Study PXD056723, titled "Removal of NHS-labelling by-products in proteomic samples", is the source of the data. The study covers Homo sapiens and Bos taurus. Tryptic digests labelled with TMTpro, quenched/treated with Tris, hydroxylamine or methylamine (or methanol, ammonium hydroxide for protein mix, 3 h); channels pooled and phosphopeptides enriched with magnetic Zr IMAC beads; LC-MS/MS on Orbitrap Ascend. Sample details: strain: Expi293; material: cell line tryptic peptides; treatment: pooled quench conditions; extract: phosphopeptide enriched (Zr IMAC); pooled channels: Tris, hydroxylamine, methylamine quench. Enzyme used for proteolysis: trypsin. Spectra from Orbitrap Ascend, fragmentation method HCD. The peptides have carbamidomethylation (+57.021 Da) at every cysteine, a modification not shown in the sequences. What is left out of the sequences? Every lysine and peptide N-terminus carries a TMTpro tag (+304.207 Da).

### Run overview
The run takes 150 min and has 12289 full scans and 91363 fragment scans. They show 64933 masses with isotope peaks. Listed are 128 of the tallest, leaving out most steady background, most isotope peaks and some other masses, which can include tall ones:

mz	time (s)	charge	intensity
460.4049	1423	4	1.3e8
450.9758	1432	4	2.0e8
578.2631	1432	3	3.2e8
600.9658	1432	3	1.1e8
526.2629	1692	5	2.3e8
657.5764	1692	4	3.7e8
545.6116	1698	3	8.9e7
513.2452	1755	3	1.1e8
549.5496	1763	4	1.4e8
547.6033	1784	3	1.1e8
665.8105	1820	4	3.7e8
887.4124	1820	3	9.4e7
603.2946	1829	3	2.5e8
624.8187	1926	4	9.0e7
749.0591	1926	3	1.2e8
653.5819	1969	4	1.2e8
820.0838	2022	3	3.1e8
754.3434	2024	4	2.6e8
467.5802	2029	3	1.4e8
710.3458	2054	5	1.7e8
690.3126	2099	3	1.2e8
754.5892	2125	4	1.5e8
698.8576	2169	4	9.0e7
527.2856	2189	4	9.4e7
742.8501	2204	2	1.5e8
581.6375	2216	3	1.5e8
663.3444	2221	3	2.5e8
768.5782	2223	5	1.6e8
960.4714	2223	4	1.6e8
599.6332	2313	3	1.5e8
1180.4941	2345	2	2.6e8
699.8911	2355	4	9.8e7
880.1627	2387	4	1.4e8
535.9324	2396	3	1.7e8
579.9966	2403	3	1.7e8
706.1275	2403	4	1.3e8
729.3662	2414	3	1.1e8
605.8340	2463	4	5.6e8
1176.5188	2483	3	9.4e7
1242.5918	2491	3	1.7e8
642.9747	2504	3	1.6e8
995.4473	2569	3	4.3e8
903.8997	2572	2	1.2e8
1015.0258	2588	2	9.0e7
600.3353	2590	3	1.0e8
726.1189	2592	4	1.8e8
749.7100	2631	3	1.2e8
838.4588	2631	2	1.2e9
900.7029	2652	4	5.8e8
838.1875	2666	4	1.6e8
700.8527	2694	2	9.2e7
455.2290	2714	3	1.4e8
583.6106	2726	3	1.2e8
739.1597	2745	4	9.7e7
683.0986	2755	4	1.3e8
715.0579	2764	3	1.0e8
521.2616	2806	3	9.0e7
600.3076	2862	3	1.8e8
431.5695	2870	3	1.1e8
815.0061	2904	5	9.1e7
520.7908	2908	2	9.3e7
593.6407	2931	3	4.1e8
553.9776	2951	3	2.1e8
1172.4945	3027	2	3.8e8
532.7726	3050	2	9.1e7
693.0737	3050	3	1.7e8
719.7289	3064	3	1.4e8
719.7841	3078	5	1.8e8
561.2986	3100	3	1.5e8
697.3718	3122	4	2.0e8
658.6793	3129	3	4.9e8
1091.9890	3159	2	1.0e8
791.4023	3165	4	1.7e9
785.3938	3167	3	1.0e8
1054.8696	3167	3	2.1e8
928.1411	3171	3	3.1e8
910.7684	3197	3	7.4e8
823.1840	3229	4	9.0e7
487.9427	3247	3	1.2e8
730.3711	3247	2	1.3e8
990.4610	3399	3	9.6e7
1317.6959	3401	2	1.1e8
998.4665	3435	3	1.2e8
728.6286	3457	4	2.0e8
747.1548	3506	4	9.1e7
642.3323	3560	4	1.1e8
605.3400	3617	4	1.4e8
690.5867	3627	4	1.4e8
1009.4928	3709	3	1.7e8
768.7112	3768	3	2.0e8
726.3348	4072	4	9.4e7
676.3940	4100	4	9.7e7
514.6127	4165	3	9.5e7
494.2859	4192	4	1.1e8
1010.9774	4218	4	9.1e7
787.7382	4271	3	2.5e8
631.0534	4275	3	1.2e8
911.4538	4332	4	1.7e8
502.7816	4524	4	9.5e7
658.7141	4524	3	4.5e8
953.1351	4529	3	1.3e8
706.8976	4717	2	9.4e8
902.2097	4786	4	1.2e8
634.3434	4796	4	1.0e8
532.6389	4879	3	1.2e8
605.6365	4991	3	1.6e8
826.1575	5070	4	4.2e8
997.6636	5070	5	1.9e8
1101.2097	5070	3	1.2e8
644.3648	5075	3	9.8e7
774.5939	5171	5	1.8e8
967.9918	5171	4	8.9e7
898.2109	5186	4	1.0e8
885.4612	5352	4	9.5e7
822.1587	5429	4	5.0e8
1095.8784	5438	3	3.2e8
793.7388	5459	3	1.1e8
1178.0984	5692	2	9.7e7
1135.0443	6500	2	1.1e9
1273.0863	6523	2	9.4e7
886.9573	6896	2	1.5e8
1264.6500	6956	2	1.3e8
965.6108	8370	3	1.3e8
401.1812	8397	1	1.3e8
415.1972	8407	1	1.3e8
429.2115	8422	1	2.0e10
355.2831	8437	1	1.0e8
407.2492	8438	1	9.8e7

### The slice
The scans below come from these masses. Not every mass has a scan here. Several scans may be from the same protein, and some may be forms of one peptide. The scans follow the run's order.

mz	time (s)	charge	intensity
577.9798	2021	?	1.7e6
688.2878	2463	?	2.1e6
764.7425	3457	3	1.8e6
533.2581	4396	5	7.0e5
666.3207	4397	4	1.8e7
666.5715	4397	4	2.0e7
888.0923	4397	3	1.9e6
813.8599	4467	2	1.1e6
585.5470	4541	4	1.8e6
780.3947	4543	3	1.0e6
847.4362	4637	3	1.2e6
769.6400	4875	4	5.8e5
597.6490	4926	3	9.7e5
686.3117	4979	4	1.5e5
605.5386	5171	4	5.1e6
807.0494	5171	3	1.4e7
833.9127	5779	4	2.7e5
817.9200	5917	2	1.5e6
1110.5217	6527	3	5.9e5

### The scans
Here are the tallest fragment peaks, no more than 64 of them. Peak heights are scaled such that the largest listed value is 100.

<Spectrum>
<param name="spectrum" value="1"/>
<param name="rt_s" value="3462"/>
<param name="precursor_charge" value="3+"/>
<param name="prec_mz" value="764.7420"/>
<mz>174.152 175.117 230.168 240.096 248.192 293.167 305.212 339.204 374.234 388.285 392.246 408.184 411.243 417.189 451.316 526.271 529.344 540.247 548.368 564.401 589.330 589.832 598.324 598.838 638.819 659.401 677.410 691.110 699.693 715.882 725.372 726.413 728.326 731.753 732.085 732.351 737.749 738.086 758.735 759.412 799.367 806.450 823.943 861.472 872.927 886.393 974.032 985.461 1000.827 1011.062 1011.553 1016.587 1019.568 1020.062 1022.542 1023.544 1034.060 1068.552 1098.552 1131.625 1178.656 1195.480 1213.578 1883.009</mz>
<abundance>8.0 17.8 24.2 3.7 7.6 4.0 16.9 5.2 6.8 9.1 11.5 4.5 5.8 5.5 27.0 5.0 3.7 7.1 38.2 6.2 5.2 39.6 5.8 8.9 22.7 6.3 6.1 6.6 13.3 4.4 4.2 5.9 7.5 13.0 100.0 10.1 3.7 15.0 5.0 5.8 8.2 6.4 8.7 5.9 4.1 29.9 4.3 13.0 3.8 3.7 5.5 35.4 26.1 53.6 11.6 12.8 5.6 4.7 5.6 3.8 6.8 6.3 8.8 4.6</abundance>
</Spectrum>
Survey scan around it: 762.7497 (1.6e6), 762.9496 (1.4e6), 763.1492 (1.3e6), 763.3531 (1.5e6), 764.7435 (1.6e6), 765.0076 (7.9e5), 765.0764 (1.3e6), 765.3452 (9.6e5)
Best match: S(ph)EQKDPLEEPK
Reliability: high
Not ruled out: none close
Protein: Ubiquitin carboxyl-terminal hydrolase 42 (USP42, Q9H9J4)
Explained peaks:
mz,ion
305.212,intact tag
451.316,y1
548.368,y2
589.832,b5-H3PO4++
638.819,b5++
659.401,y3-H2O
677.410,y3
732.085,precursor-H3PO4+++
758.735,precursor-H2O+++
806.450,y4
823.943,b9-H3PO4++
872.927,b9++
1016.587,y6
1178.656,b5-H3PO4

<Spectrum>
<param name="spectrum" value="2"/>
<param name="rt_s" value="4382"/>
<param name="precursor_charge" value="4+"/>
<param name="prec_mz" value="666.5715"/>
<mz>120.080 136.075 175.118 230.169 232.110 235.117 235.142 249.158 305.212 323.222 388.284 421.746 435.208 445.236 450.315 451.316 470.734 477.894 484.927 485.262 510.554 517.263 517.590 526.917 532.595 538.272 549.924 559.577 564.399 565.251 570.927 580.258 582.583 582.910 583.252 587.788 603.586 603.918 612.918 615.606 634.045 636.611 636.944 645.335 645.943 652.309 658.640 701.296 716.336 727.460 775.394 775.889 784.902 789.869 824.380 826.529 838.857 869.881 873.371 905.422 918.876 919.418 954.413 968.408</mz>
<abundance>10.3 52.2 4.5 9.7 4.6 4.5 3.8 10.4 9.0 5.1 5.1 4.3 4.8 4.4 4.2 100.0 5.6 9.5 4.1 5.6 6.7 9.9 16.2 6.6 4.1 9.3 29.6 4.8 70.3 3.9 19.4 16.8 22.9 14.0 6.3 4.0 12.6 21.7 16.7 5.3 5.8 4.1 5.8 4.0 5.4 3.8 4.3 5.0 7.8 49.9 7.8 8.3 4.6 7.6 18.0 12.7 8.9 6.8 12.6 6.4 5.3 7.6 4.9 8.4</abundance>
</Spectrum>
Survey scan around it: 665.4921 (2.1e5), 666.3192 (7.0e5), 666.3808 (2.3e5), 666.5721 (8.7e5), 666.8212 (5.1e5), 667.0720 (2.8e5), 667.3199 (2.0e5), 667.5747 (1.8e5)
Best match: S(ph)RSRS(ph)PHEAGFCVYLK at M+1
Reliability: low
Not ruled out: SRS(ph)RS(ph)PHEAGFCVYLK at M+1, low; S(ph)RS(ph)RSPHEAGFCVYLK at M+1, very low
Same sequence; the site is what is uncertain.
Protein: RNA-binding protein 12 (RBM12, Q9NTZ6)
Explained peaks, assuming the first:
mz,ion
120.080,imm(F)
136.075,imm(Y)
235.117,internal PH
305.212,intact tag
451.316,y1
470.734,b5-H3PO4++
510.554,b10+++
559.577,b11+++
564.399,y2
587.788,b7-H3PO4++
612.918,b12+++
645.943,b13+++
652.309,b8-H3PO4++
701.296,b8++
716.336,b10-H3PO4++
727.460,y3
789.869,b11-H3PO4++
826.529,y4
838.857,b11++
869.881,b12-H3PO4++
918.876,b12++
919.418,b13-H3PO4++
968.408,b13++

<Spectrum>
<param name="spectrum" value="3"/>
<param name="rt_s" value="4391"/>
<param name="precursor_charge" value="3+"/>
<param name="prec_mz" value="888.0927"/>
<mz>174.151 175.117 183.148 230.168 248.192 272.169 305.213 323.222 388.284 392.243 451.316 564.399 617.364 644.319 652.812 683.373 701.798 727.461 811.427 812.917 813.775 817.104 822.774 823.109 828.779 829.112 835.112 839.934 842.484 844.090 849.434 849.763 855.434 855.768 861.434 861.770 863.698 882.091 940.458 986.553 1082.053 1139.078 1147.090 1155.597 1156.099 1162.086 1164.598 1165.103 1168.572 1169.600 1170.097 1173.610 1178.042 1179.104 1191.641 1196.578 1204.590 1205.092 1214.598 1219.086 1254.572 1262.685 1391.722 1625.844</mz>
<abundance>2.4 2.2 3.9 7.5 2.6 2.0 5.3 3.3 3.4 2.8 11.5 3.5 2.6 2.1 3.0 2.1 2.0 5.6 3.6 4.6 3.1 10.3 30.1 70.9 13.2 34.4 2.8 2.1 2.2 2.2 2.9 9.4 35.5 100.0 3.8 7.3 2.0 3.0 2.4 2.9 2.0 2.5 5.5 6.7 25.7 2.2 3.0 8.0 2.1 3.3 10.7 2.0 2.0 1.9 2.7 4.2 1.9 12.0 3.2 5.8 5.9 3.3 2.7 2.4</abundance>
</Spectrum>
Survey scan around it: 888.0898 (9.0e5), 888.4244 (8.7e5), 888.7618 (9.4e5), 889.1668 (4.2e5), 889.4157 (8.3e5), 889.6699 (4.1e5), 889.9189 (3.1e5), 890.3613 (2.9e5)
Best match: SRS(ph)RS(ph)PHEAGFCVYLK
Reliability: fairly high
Not ruled out: S(ph)RSRS(ph)PHEAGFCVYLK, very low
Same sequence; the site is what is uncertain.
Protein: RNA-binding protein 12 (RBM12, Q9NTZ6)
Explained peaks, assuming the first:
mz,ion
305.213,intact tag
392.243,b1
451.316,y1
564.399,y2
617.364,b3-H3PO4
727.461,y3
812.917,y11++
855.434,precursor-H3PO4+++
855.768,precursor-H3PO4+++ isotope
882.091,precursor-H2O+++
940.458,b5-H3PO4
986.553,y5
1173.610,y7-NH3

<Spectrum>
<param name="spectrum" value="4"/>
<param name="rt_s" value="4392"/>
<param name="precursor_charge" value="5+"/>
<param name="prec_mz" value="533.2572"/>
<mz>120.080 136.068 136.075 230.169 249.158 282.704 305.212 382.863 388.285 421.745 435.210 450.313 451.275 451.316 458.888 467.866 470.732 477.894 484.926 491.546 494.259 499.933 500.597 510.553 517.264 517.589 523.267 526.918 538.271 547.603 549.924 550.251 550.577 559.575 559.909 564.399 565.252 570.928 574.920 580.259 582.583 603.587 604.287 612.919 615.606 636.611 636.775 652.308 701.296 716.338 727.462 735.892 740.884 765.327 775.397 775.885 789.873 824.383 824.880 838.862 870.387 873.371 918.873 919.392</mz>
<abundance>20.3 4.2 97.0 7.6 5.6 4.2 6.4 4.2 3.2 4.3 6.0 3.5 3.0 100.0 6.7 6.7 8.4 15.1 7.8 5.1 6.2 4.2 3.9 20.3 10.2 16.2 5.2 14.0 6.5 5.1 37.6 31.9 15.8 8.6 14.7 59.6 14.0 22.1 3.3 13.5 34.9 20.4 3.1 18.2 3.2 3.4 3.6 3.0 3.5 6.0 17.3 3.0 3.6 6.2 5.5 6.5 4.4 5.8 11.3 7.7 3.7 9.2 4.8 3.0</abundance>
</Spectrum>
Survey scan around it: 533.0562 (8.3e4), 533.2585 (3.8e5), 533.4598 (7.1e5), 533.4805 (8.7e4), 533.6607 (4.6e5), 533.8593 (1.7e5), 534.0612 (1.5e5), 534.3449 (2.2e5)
Best match: SRS(ph)RS(ph)PHEAGFCVYLK
Reliability: low
Not ruled out: S(ph)RSRS(ph)PHEAGFCVYLK, low; S(ph)RS(ph)RSPHEAGFCVYLK, very low
Same sequence; the site is what is uncertain.
Protein: RNA-binding protein 12 (RBM12, Q9NTZ6)
Explained peaks, assuming the first:
mz,ion
120.080,imm(F)
136.075,imm(Y)
282.704,y2++
305.212,intact tag
451.316,y1
467.866,b8+++
470.732,b5-H3PO4++
491.546,b9+++
510.553,b10+++
559.575,b11+++
559.909,b11+++ isotope
564.399,y2
612.919,b12+++
636.775,b7++
652.308,b8-H3PO4++
701.296,b8++
716.338,b10-H3PO4++
727.462,y3
765.327,b10++
789.873,b11-H3PO4++
838.862,b11++
918.873,b12++

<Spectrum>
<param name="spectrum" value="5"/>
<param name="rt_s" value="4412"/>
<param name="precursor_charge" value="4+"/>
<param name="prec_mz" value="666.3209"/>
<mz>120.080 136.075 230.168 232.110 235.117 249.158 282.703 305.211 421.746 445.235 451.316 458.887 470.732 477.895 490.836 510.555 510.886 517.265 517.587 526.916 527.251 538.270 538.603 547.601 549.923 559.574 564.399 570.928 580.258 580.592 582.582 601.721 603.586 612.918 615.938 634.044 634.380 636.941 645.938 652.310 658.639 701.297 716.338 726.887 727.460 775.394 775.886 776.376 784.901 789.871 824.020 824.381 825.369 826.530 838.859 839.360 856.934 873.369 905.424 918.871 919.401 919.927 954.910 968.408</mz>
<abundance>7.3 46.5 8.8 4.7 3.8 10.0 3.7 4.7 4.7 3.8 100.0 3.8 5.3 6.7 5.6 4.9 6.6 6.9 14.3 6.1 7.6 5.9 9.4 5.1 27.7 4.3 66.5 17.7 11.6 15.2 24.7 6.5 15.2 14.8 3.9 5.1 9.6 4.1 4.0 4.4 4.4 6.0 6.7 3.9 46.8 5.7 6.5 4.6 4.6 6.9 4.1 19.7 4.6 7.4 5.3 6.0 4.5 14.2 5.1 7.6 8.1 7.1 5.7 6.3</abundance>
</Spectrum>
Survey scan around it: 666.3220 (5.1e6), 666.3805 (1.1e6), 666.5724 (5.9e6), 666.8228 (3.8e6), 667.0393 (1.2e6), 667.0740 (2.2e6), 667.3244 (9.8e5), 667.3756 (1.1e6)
Same neutral mass as scan 3, in a different charge state and at about the same time. A modification may sit on another residue here, which would move the fragments between the two sites. The peaks in common include that scan's y1, y2 and y3.
Best match: S(ph)RSRS(ph)PHEAGFCVYLK
Reliability: low
Not ruled out: SRS(ph)RS(ph)PHEAGFCVYLK, low; S(ph)RS(ph)RSPHEAGFCVYLK, very low
Same sequence; the site is what is uncertain.
Protein: RNA-binding protein 12 (RBM12, Q9NTZ6)
Explained peaks, assuming the first:
mz,ion
120.080,imm(F)
136.075,imm(Y)
235.117,internal PH
282.703,y2++
305.211,intact tag
451.316,y1
470.732,b5-H3PO4++
510.555,b10+++
510.886,b10+++ isotope
559.574,b11+++
564.399,y2
612.918,b12+++
645.938,b13+++
652.310,b8-H3PO4++
701.297,b8++
716.338,b10-H3PO4++
727.460,y3
789.871,b11-H3PO4++
826.530,y4
838.859,b11++
839.360,b11++ isotope
918.871,b12++
968.408,b13++

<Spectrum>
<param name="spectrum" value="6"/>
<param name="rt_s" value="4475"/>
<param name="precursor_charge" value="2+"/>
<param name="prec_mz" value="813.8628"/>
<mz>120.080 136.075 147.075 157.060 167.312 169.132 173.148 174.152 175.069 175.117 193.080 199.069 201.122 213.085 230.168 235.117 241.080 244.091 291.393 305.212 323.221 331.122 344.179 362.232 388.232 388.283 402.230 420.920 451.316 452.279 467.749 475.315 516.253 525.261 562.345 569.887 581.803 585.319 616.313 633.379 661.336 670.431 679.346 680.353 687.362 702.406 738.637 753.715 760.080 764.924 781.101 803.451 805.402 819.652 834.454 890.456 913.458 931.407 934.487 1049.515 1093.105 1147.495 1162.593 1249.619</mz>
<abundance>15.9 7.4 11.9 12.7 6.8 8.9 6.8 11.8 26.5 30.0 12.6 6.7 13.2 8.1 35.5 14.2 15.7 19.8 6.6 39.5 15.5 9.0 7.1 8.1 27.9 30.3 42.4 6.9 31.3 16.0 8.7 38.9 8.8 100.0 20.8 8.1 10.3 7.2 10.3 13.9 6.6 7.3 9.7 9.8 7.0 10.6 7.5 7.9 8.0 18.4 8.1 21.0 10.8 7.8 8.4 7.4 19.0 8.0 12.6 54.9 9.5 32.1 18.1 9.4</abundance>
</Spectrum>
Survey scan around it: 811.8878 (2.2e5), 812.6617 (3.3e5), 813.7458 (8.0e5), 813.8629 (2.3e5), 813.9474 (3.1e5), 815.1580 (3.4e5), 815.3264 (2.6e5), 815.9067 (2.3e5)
Best match: GLSAS(ph)TMDLSSSS
Reliability: medium
Not ruled out: GLSAST(ph)MDLSSSS, very low
Same sequence; the site is what is uncertain.
Protein: Kinesin light chain 4 (KLC4, Q9NSK0)
Explained peaks, assuming the first:
mz,ion
175.069,y2-H2O
193.080,y2
305.212,intact tag
362.232,b1
475.315,b2
562.345,b3
633.379,b4
702.406,b5-H3PO4
803.451,b6-H3PO4
934.487,b7-H3PO4
1049.515,b8-H3PO4
1147.495,b8
1162.593,b9-H3PO4
1249.619,b10-H3PO4

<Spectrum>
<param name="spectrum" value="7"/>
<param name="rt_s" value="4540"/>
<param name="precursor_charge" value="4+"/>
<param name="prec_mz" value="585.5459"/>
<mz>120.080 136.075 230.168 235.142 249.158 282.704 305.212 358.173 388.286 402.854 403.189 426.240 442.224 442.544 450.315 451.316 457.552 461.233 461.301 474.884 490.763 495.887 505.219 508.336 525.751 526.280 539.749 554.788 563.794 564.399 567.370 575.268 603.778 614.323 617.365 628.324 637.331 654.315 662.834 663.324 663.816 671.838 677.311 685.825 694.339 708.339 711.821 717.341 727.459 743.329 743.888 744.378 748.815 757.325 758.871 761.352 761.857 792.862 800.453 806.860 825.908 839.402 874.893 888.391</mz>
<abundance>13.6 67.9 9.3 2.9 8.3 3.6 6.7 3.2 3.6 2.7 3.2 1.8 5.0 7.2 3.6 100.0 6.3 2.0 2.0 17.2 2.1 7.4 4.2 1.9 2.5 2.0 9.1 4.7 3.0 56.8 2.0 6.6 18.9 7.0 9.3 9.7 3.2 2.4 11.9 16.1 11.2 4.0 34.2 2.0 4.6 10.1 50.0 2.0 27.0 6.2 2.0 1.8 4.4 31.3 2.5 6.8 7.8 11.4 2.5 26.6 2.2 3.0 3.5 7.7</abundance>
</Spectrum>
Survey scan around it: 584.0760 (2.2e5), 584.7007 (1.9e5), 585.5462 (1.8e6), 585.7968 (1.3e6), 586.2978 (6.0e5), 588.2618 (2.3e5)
Compared with scan 3, the neutral mass is about 323.10 Da lighter. Shared peaks include that scan's y1, y2 and y3.
Best match: SRS(ph)PHEAGFCVYLK
Reliability: fairly high
Not ruled out: S(ph)RSPHEAGFCVYLK, very low
Same sequence; the site is what is uncertain.
Protein: RNA-binding protein 12 (RBM12, Q9NTZ6)
Explained peaks, assuming the first:
mz,ion
120.080,imm(F)
136.075,imm(Y)
282.704,y2++
305.212,intact tag
358.173,b3++
402.854,b8+++
403.189,b8+++ isotope
426.240,b5-H3PO4++
451.316,y1
490.763,b6-H3PO4++
505.219,b10+++
526.280,b7-H3PO4++
539.749,b6++
554.788,b8-H3PO4++
564.399,y2
575.268,b7++
603.778,b8++
617.365,b3-H3PO4
628.324,b9-H3PO4++
677.311,b9++
708.339,b10-H3PO4++
727.459,y3
748.815,b10-NH3++
757.325,b10++
806.860,b11++
839.402,b12-H3PO4++
888.391,b12++

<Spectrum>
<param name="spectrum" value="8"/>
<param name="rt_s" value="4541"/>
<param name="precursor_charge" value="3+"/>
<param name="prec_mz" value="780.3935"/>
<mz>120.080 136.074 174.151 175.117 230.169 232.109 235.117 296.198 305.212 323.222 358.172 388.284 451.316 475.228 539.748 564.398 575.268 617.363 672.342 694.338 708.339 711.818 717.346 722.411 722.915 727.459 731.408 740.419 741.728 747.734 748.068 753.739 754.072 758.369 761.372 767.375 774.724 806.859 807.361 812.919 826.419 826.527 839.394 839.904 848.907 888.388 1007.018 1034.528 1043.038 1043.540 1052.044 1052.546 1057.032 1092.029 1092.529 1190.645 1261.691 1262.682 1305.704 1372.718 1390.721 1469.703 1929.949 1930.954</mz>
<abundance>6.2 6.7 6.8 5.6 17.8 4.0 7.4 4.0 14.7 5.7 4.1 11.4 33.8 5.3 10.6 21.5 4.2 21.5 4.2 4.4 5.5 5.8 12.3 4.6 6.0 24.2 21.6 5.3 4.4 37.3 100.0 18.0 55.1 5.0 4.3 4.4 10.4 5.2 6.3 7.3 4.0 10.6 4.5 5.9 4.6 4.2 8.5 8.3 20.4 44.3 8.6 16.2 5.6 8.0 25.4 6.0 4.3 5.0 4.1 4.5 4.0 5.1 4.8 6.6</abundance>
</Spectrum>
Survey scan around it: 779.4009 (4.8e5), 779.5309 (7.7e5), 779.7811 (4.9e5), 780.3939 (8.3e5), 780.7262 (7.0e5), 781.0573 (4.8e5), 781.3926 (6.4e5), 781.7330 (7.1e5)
Same neutral mass as scan 7, at another charge and at about the same time. Recurring here: scan 7's b3++, b6++, b7++, b11++, b12++, y1, y2 and y3.
Best match: SRS(ph)PHEAGFCVYLK
Reliability: medium
Not ruled out: S(ph)RSPHEAGFCVYLK, very low
Same sequence; the site is what is uncertain.
Protein: RNA-binding protein 12 (RBM12, Q9NTZ6)
Explained peaks, assuming the first:
mz,ion
120.080,imm(F)
136.074,imm(Y)
305.212,intact tag
358.172,b3++
451.316,y1
475.228,b5++
539.748,b6++
564.398,y2
575.268,b7++
617.363,b3-H3PO4
708.339,b10-H3PO4++
727.459,y3
747.734,precursor-H3PO4+++
774.724,precursor-NH3+++
806.859,b11++
807.361,b11++ isotope
812.919,y11++
826.527,y4
839.394,b12-H3PO4++
839.904,b12-H3PO4++ isotope
888.388,b12++
1190.645,y7
1261.691,y8
1372.718,y9-H2O
1390.721,y9

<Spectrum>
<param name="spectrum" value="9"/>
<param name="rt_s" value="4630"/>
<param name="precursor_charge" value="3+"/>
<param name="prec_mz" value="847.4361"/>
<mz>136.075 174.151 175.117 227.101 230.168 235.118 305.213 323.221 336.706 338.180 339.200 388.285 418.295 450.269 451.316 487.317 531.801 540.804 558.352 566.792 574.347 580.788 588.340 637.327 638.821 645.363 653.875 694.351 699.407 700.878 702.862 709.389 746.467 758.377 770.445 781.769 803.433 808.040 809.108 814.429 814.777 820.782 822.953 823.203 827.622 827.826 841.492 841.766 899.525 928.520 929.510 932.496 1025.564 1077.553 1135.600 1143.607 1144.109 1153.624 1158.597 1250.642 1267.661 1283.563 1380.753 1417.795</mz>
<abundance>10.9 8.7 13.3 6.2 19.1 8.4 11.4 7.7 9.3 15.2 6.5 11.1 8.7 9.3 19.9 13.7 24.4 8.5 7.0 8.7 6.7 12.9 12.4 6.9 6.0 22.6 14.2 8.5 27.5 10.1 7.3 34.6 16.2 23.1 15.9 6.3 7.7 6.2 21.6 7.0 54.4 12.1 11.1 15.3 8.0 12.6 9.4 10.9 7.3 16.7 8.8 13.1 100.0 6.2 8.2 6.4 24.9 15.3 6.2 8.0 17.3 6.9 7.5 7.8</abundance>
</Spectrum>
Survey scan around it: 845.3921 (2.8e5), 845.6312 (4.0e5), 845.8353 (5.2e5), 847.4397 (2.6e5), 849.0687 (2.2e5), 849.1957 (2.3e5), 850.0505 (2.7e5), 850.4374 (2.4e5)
Best match: RAAS(ph)LNYLNQPSAAPLQVSR
Reliability: high
Not ruled out: none close
Protein: Kinesin light chain 4 (KLC4, Q9NSK0)
Explained peaks:
mz,ion
136.075,imm(Y)
175.117,y1
305.213,intact tag
336.706,b4-H3PO4++
339.200,internal PLQ
450.269,b6-H3PO4++
531.801,b7-H3PO4++
580.788,b7++
588.340,b8-H3PO4++
637.327,b8++
645.363,b9-H3PO4++
694.351,b9++
699.407,y6
709.389,b10-H3PO4++
758.377,b10++
770.445,y7
814.777,precursor-H3PO4+++
841.492,y8
841.766,precursor-NH3+++
899.525,b6-H3PO4
928.520,y9
1025.564,y10
1135.600,y11-H2O
1153.624,y11
1250.642,y12-NH3
1267.661,y12
1380.753,y13
1417.795,b10-H3PO4

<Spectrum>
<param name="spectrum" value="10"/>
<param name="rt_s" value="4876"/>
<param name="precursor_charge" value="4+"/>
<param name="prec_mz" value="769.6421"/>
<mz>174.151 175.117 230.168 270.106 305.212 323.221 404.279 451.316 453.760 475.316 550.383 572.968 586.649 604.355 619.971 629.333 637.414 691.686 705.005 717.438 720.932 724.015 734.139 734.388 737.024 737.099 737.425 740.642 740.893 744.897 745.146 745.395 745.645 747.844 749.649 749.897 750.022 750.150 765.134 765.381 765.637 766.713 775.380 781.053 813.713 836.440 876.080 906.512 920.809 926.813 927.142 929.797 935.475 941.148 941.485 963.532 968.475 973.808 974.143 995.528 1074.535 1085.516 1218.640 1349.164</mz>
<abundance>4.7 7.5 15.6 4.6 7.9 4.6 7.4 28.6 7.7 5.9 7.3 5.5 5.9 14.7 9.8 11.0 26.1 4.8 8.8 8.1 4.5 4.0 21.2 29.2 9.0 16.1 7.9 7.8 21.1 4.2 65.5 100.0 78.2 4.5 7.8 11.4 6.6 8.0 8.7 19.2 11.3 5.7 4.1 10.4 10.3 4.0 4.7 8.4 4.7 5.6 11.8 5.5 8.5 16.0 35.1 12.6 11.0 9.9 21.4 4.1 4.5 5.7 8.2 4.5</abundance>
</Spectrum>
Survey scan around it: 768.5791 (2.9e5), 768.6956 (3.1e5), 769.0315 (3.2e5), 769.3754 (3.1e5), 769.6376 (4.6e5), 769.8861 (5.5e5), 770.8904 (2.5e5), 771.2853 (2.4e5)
Best match: VAELLGESDGRRTS(ph)QEGPGDSVK
Reliability: low
Not ruled out: VAELLGES(ph)DGRRTSQEGPGDSVK, very low; VAELLGESDGRRT(ph)SQEGPGDSVK, very low
Same sequence; the site is what is uncertain.
Protein: Kinesin light chain 4 (KLC4, Q9NSK0)
Explained peaks, assuming the first:
mz,ion
270.106,internal PGD
305.212,intact tag
404.279,b1
451.316,y1
453.760,y6++
475.316,b2
550.383,y2
604.355,b3
619.971,y14+++
637.414,y3
705.005,b16+++
717.438,b4
724.015,b17+++
745.146,precursor-H3PO4++++
745.395,precursor-H3PO4++++ isotope
745.645,precursor-H3PO4++++ 2nd isotope
765.134,precursor-H2O++++
765.381,precursor-NH3++++
765.637,precursor-NH3++++ isotope
813.713,b20+++
836.440,b13-NH3++
906.512,y6
963.532,y7
1085.516,b17++
1218.640,b9

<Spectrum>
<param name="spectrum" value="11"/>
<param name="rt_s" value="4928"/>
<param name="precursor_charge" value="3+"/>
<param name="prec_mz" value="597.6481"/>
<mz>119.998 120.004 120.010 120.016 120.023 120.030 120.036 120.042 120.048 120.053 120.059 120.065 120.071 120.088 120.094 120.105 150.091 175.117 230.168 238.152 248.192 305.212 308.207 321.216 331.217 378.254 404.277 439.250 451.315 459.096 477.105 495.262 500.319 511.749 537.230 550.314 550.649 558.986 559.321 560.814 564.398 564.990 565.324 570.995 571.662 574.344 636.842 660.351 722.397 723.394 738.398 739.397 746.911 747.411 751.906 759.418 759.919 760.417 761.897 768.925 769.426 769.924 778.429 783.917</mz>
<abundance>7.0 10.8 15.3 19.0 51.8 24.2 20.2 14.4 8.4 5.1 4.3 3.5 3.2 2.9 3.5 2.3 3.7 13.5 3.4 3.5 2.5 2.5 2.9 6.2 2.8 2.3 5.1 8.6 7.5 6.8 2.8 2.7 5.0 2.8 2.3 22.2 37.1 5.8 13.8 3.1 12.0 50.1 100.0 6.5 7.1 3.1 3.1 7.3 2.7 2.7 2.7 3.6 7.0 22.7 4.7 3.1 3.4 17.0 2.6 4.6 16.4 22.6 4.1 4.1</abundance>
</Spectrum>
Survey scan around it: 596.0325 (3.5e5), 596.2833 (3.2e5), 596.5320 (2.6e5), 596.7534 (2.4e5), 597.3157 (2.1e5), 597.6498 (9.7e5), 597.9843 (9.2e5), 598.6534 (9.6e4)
Best match: VTS(ph)LETVAQFRR
Reliability: very low
Not ruled out: VT(ph)SLETVAQFRR, very low
Same sequence; the site is what is uncertain.
Protein: Ubiquitin carboxyl-terminal hydrolase 42 (USP42, Q9H9J4), if the peptide is right
Explained peaks, assuming the first:
mz,ion
175.117,y1
305.212,intact tag
331.217,y2
404.277,b1
439.250,y7++
495.262,y8-NH3++
564.990,precursor-H3PO4+++
565.324,precursor-H3PO4+++ isotope
574.344,b3-H3PO4
660.351,y5-NH3
759.418,y6-NH3
759.919,b11-H3PO4++

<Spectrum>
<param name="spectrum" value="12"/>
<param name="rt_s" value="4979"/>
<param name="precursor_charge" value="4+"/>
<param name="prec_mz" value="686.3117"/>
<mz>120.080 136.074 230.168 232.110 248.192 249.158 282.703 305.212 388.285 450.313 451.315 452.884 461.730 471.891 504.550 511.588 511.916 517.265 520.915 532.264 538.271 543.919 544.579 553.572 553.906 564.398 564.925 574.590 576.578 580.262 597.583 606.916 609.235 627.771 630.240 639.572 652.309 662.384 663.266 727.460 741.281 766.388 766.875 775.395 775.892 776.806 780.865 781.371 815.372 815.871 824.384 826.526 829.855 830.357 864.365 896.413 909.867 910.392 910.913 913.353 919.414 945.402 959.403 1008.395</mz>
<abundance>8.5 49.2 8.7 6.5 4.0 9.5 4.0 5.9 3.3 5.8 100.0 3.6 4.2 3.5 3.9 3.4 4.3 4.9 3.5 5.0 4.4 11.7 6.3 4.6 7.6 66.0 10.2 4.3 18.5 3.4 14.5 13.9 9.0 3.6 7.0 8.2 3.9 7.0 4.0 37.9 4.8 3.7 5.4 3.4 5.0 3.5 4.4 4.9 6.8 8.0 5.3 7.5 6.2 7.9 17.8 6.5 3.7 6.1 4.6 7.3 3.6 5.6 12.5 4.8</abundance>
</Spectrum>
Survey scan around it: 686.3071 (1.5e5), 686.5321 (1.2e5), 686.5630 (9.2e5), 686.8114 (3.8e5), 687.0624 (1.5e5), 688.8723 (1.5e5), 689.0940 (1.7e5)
Compared with scan 3, the neutral mass is about 79.96 Da heavier. Shared peaks include that scan's y1, y2 and y3.
Best match: S(ph)RS(ph)RS(ph)PHEAGFCVYLK
Reliability: fairly high
Not ruled out: none close
Protein: RNA-binding protein 12 (RBM12, Q9NTZ6)
Explained peaks:
mz,ion
120.080,imm(F)
136.074,imm(Y)
282.703,y2++
305.212,intact tag
451.315,y1
564.398,y2
627.771,b7-H3PO4++
639.572,b12+++
727.460,y3
741.281,b8++
776.806,b9++
826.526,y4
829.855,b11-H3PO4++
830.357,b11-H3PO4++ isotope
896.413,y12++
909.867,b12-H3PO4++
959.403,b13-H3PO4++
1008.395,b13++

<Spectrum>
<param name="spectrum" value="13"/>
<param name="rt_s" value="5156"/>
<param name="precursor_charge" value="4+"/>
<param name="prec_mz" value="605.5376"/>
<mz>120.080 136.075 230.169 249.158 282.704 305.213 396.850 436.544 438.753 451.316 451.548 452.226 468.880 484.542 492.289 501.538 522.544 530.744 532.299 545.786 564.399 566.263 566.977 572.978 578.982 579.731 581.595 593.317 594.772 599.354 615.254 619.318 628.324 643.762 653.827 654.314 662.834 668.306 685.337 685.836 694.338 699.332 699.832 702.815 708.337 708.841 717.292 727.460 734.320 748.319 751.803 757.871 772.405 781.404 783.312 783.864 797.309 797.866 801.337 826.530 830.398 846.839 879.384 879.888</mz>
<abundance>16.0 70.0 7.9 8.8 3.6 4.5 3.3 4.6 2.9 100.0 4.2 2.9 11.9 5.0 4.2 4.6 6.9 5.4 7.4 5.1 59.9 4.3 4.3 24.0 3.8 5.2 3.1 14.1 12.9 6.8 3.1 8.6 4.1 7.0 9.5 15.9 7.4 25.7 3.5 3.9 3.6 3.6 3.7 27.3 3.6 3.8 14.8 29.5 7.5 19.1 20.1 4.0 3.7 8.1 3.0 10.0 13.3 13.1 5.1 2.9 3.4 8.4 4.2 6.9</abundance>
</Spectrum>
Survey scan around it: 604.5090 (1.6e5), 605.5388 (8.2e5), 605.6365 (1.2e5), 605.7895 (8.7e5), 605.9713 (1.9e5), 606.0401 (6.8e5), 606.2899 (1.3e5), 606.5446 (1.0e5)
Relative to scan 7, the neutral mass is about 79.97 Da heavier. Recurring here: that scan's y1, y2, y2++ and y3. Shifted by that mass, divided by the ion's charge: that scan's b6++ to 579.731, b7++ to 615.254, b8++ to 643.762, b9++ to 717.292, b10++ to 797.309.
Best match: S(ph)RS(ph)PHEAGFCVYLK
Reliability: high
Not ruled out: none close
Protein: RNA-binding protein 12 (RBM12, Q9NTZ6)
Explained peaks:
mz,ion
120.080,imm(F)
136.075,imm(Y)
282.704,y2++
305.213,intact tag
451.316,y1
530.744,b6-H3PO4++
564.399,y2
566.263,b7-H3PO4++
579.731,b6++
594.772,b8-H3PO4++
615.254,b7++
643.762,b8++
668.306,b9-H3PO4++
717.292,b9++
727.460,y3
748.319,b10-H3PO4++
797.309,b10++
826.530,y4
846.839,b11++
879.384,b12-H3PO4++
879.888,b12-H3PO4++ isotope

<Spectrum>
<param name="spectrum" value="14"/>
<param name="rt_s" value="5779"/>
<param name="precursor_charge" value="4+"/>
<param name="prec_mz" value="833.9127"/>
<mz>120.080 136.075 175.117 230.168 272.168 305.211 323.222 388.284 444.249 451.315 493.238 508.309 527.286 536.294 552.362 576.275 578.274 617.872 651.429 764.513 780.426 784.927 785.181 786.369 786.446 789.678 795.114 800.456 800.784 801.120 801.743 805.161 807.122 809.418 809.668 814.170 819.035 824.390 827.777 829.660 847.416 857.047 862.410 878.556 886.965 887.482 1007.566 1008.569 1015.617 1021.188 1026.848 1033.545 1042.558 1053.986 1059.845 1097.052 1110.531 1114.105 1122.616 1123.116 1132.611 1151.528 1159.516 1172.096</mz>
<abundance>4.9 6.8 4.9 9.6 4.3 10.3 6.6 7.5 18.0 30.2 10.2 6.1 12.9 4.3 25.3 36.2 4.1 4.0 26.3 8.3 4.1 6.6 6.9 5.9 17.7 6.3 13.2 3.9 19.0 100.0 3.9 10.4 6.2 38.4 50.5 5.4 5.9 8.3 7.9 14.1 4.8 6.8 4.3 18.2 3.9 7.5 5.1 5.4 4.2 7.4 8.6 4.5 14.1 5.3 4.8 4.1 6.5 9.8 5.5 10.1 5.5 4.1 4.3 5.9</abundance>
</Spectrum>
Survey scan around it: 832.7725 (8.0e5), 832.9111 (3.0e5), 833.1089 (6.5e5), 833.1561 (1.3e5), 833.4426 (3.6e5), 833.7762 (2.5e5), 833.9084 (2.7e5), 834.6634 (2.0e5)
Best match: QQTRS(ph)PS(ph)PTLSYYSSGLHNIVTK
Reliability: fairly high
Not ruled out: QQT(ph)RSPS(ph)PTLSYYSSGLHNIVTK, very low
Same sequence; the site is what is uncertain.
Protein: Isoform 3 of GRB2-associated and regulator of MAPK protein 1 (GAREM1, Q9H706-3)
Explained peaks, assuming the first:
mz,ion
136.075,imm(Y)
305.211,intact tag
444.249,b5-H3PO4++
451.315,y1
493.238,b5++
508.309,y6++
552.362,y2
576.275,b7-H3PO4++
651.429,y3
764.513,y4
800.456,b4-H2O
809.418,precursor-H3PO4++++
809.668,precursor-H3PO4++++ isotope
819.035,b18+++
829.660,precursor-NH3++++
857.047,b19+++
878.556,y5
886.965,y13++
887.482,b5-H3PO4
1015.617,y6
1033.545,y16-H2O++
1042.558,y16++
1053.986,b16-H3PO4++
1110.531,b17-H3PO4++
1151.528,b7-H3PO4
1159.516,b17++

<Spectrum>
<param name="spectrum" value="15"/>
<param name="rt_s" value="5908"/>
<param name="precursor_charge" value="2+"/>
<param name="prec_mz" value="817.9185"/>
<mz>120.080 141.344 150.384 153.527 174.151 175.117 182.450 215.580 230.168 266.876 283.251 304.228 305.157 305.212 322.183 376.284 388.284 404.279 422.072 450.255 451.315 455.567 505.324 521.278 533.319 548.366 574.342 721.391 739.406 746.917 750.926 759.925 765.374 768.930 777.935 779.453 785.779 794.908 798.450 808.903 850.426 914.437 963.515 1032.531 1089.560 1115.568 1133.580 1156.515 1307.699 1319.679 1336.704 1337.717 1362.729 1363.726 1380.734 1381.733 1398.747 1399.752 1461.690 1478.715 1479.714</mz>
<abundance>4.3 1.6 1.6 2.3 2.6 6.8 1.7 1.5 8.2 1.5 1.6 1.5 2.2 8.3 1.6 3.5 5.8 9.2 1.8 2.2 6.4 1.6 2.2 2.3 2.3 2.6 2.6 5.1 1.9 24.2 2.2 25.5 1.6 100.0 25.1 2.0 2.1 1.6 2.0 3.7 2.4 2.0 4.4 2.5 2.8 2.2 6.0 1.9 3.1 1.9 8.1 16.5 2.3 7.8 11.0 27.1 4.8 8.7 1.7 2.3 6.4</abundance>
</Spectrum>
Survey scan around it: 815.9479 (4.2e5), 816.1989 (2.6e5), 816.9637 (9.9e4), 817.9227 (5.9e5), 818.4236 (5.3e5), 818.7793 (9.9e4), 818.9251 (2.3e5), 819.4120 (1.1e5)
Best match: VTS(ph)LETVAQFR
Reliability: high
Not ruled out: none close
Protein: Ubiquitin carboxyl-terminal hydrolase 42 (USP42, Q9H9J4)
Explained peaks:
mz,ion
120.080,imm(F)
175.117,y1
305.157,y2-NH3
305.212,intact tag
322.183,y2
376.284,a1
404.279,b1
505.324,b2
521.278,y4
574.342,b3-H3PO4
721.391,y6
768.930,precursor-H3PO4++
850.426,y7
914.437,b5
963.515,y8
1032.531,y9-H3PO4
1133.580,y10-H3PO4

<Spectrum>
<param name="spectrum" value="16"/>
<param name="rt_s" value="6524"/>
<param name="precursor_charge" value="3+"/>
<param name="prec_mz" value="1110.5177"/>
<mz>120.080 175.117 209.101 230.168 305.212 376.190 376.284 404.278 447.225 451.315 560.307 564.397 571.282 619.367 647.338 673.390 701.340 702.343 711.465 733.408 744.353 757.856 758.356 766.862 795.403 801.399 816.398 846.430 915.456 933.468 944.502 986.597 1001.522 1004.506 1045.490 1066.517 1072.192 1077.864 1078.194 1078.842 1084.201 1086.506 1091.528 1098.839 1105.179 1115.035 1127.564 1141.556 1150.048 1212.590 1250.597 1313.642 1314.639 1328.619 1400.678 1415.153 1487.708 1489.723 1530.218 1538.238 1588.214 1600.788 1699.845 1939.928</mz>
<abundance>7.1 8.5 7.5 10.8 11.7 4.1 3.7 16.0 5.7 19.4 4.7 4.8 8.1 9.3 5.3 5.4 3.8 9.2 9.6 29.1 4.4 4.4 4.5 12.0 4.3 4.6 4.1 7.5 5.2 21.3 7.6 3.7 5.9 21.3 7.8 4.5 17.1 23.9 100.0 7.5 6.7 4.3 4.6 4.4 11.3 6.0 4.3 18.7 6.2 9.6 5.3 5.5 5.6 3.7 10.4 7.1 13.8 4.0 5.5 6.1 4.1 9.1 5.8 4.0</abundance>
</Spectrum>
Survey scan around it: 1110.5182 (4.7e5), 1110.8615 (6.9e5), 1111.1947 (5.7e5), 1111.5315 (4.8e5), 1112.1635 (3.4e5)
Best match: VGGTNPNGGS(ph)FEEVLSSTAHASAQSLAGGSR
Reliability: high
Not ruled out: none close
Protein: Tumor protein D53 (TPD52L1, Q16890)
Explained peaks:
mz,ion
120.080,imm(F)
175.117,y1
209.101,internal AH
305.212,intact tag
376.190,y4
376.284,a1
404.278,b1
447.225,y5
560.307,y6
571.282,y12++
619.367,b4
647.338,y7
733.408,b5
744.353,y16++
846.430,y9
915.456,y10-H2O
933.468,y10
944.502,b7
1001.522,b8
1004.506,y11
1077.864,precursor-H3PO4+++
1127.564,b10-H3PO4
1141.556,y12
1150.048,b21-H3PO4++
1212.590,y13
1313.642,y14
1314.639,y14 isotope
1400.678,y15
1487.708,y16
1600.788,y17
1699.845,y18
1939.928,y20-H2O

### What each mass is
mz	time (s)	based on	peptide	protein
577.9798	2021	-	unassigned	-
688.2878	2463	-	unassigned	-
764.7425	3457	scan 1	S(ph)EQKDPLEEPK	USP42
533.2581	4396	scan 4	SRS(ph)RS(ph)PHEAGFCVYLK (site uncertain)	RBM12
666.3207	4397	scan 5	S(ph)RSRS(ph)PHEAGFCVYLK (site uncertain)	RBM12
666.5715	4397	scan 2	S(ph)RSRS(ph)PHEAGFCVYLK at M+1 (site uncertain)	RBM12
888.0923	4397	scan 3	SRS(ph)RS(ph)PHEAGFCVYLK (site uncertain)	RBM12
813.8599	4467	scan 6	GLSAS(ph)TMDLSSSS (site uncertain)	KLC4
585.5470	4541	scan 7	SRS(ph)PHEAGFCVYLK (site uncertain)	RBM12
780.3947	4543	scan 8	SRS(ph)PHEAGFCVYLK (site uncertain)	RBM12
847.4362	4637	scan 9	RAAS(ph)LNYLNQPSAAPLQVSR	KLC4
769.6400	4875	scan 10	VAELLGESDGRRTS(ph)QEGPGDSVK (site uncertain)	KLC4
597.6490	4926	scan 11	VTS(ph)LETVAQFRR (only a guess)	USP42, if the peptide is right
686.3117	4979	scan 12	S(ph)RS(ph)RS(ph)PHEAGFCVYLK	RBM12
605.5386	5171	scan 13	S(ph)RS(ph)PHEAGFCVYLK	RBM12
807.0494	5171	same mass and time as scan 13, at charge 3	S(ph)RS(ph)PHEAGFCVYLK	RBM12
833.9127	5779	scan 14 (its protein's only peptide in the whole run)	QQTRS(ph)PS(ph)PTLSYYSSGLHNIVTK (site uncertain)	GAREM1 (rests on one peptide)
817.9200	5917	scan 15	VTS(ph)LETVAQFR	USP42
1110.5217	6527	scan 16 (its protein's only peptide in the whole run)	VGGTNPNGGS(ph)FEEVLSSTAHASAQSLAGGSR	TPD52L1 (rests on one peptide)

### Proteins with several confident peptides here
- Scans 1 and 15: 2 peptides of Ubiquitin carboxyl-terminal hydrolase 42 (USP42, Q9H9J4). These scans cover residues 1181-1191 and 1261-1271 of its 1324 residues. Scan 11 may belong here too.
- Scans 2, 3, 4, 5, 7, 8, 12 and 13: 2 peptides of RNA-binding protein 12 (RBM12, Q9NTZ6). These scans cover residues 420-435 of its 932 residues.
- Scans 6, 9 and 10: 3 peptides of Kinesin light chain 4 (KLC4, Q9NSK0). These scans cover residues 506-528 and 587-619 of its 619 residues.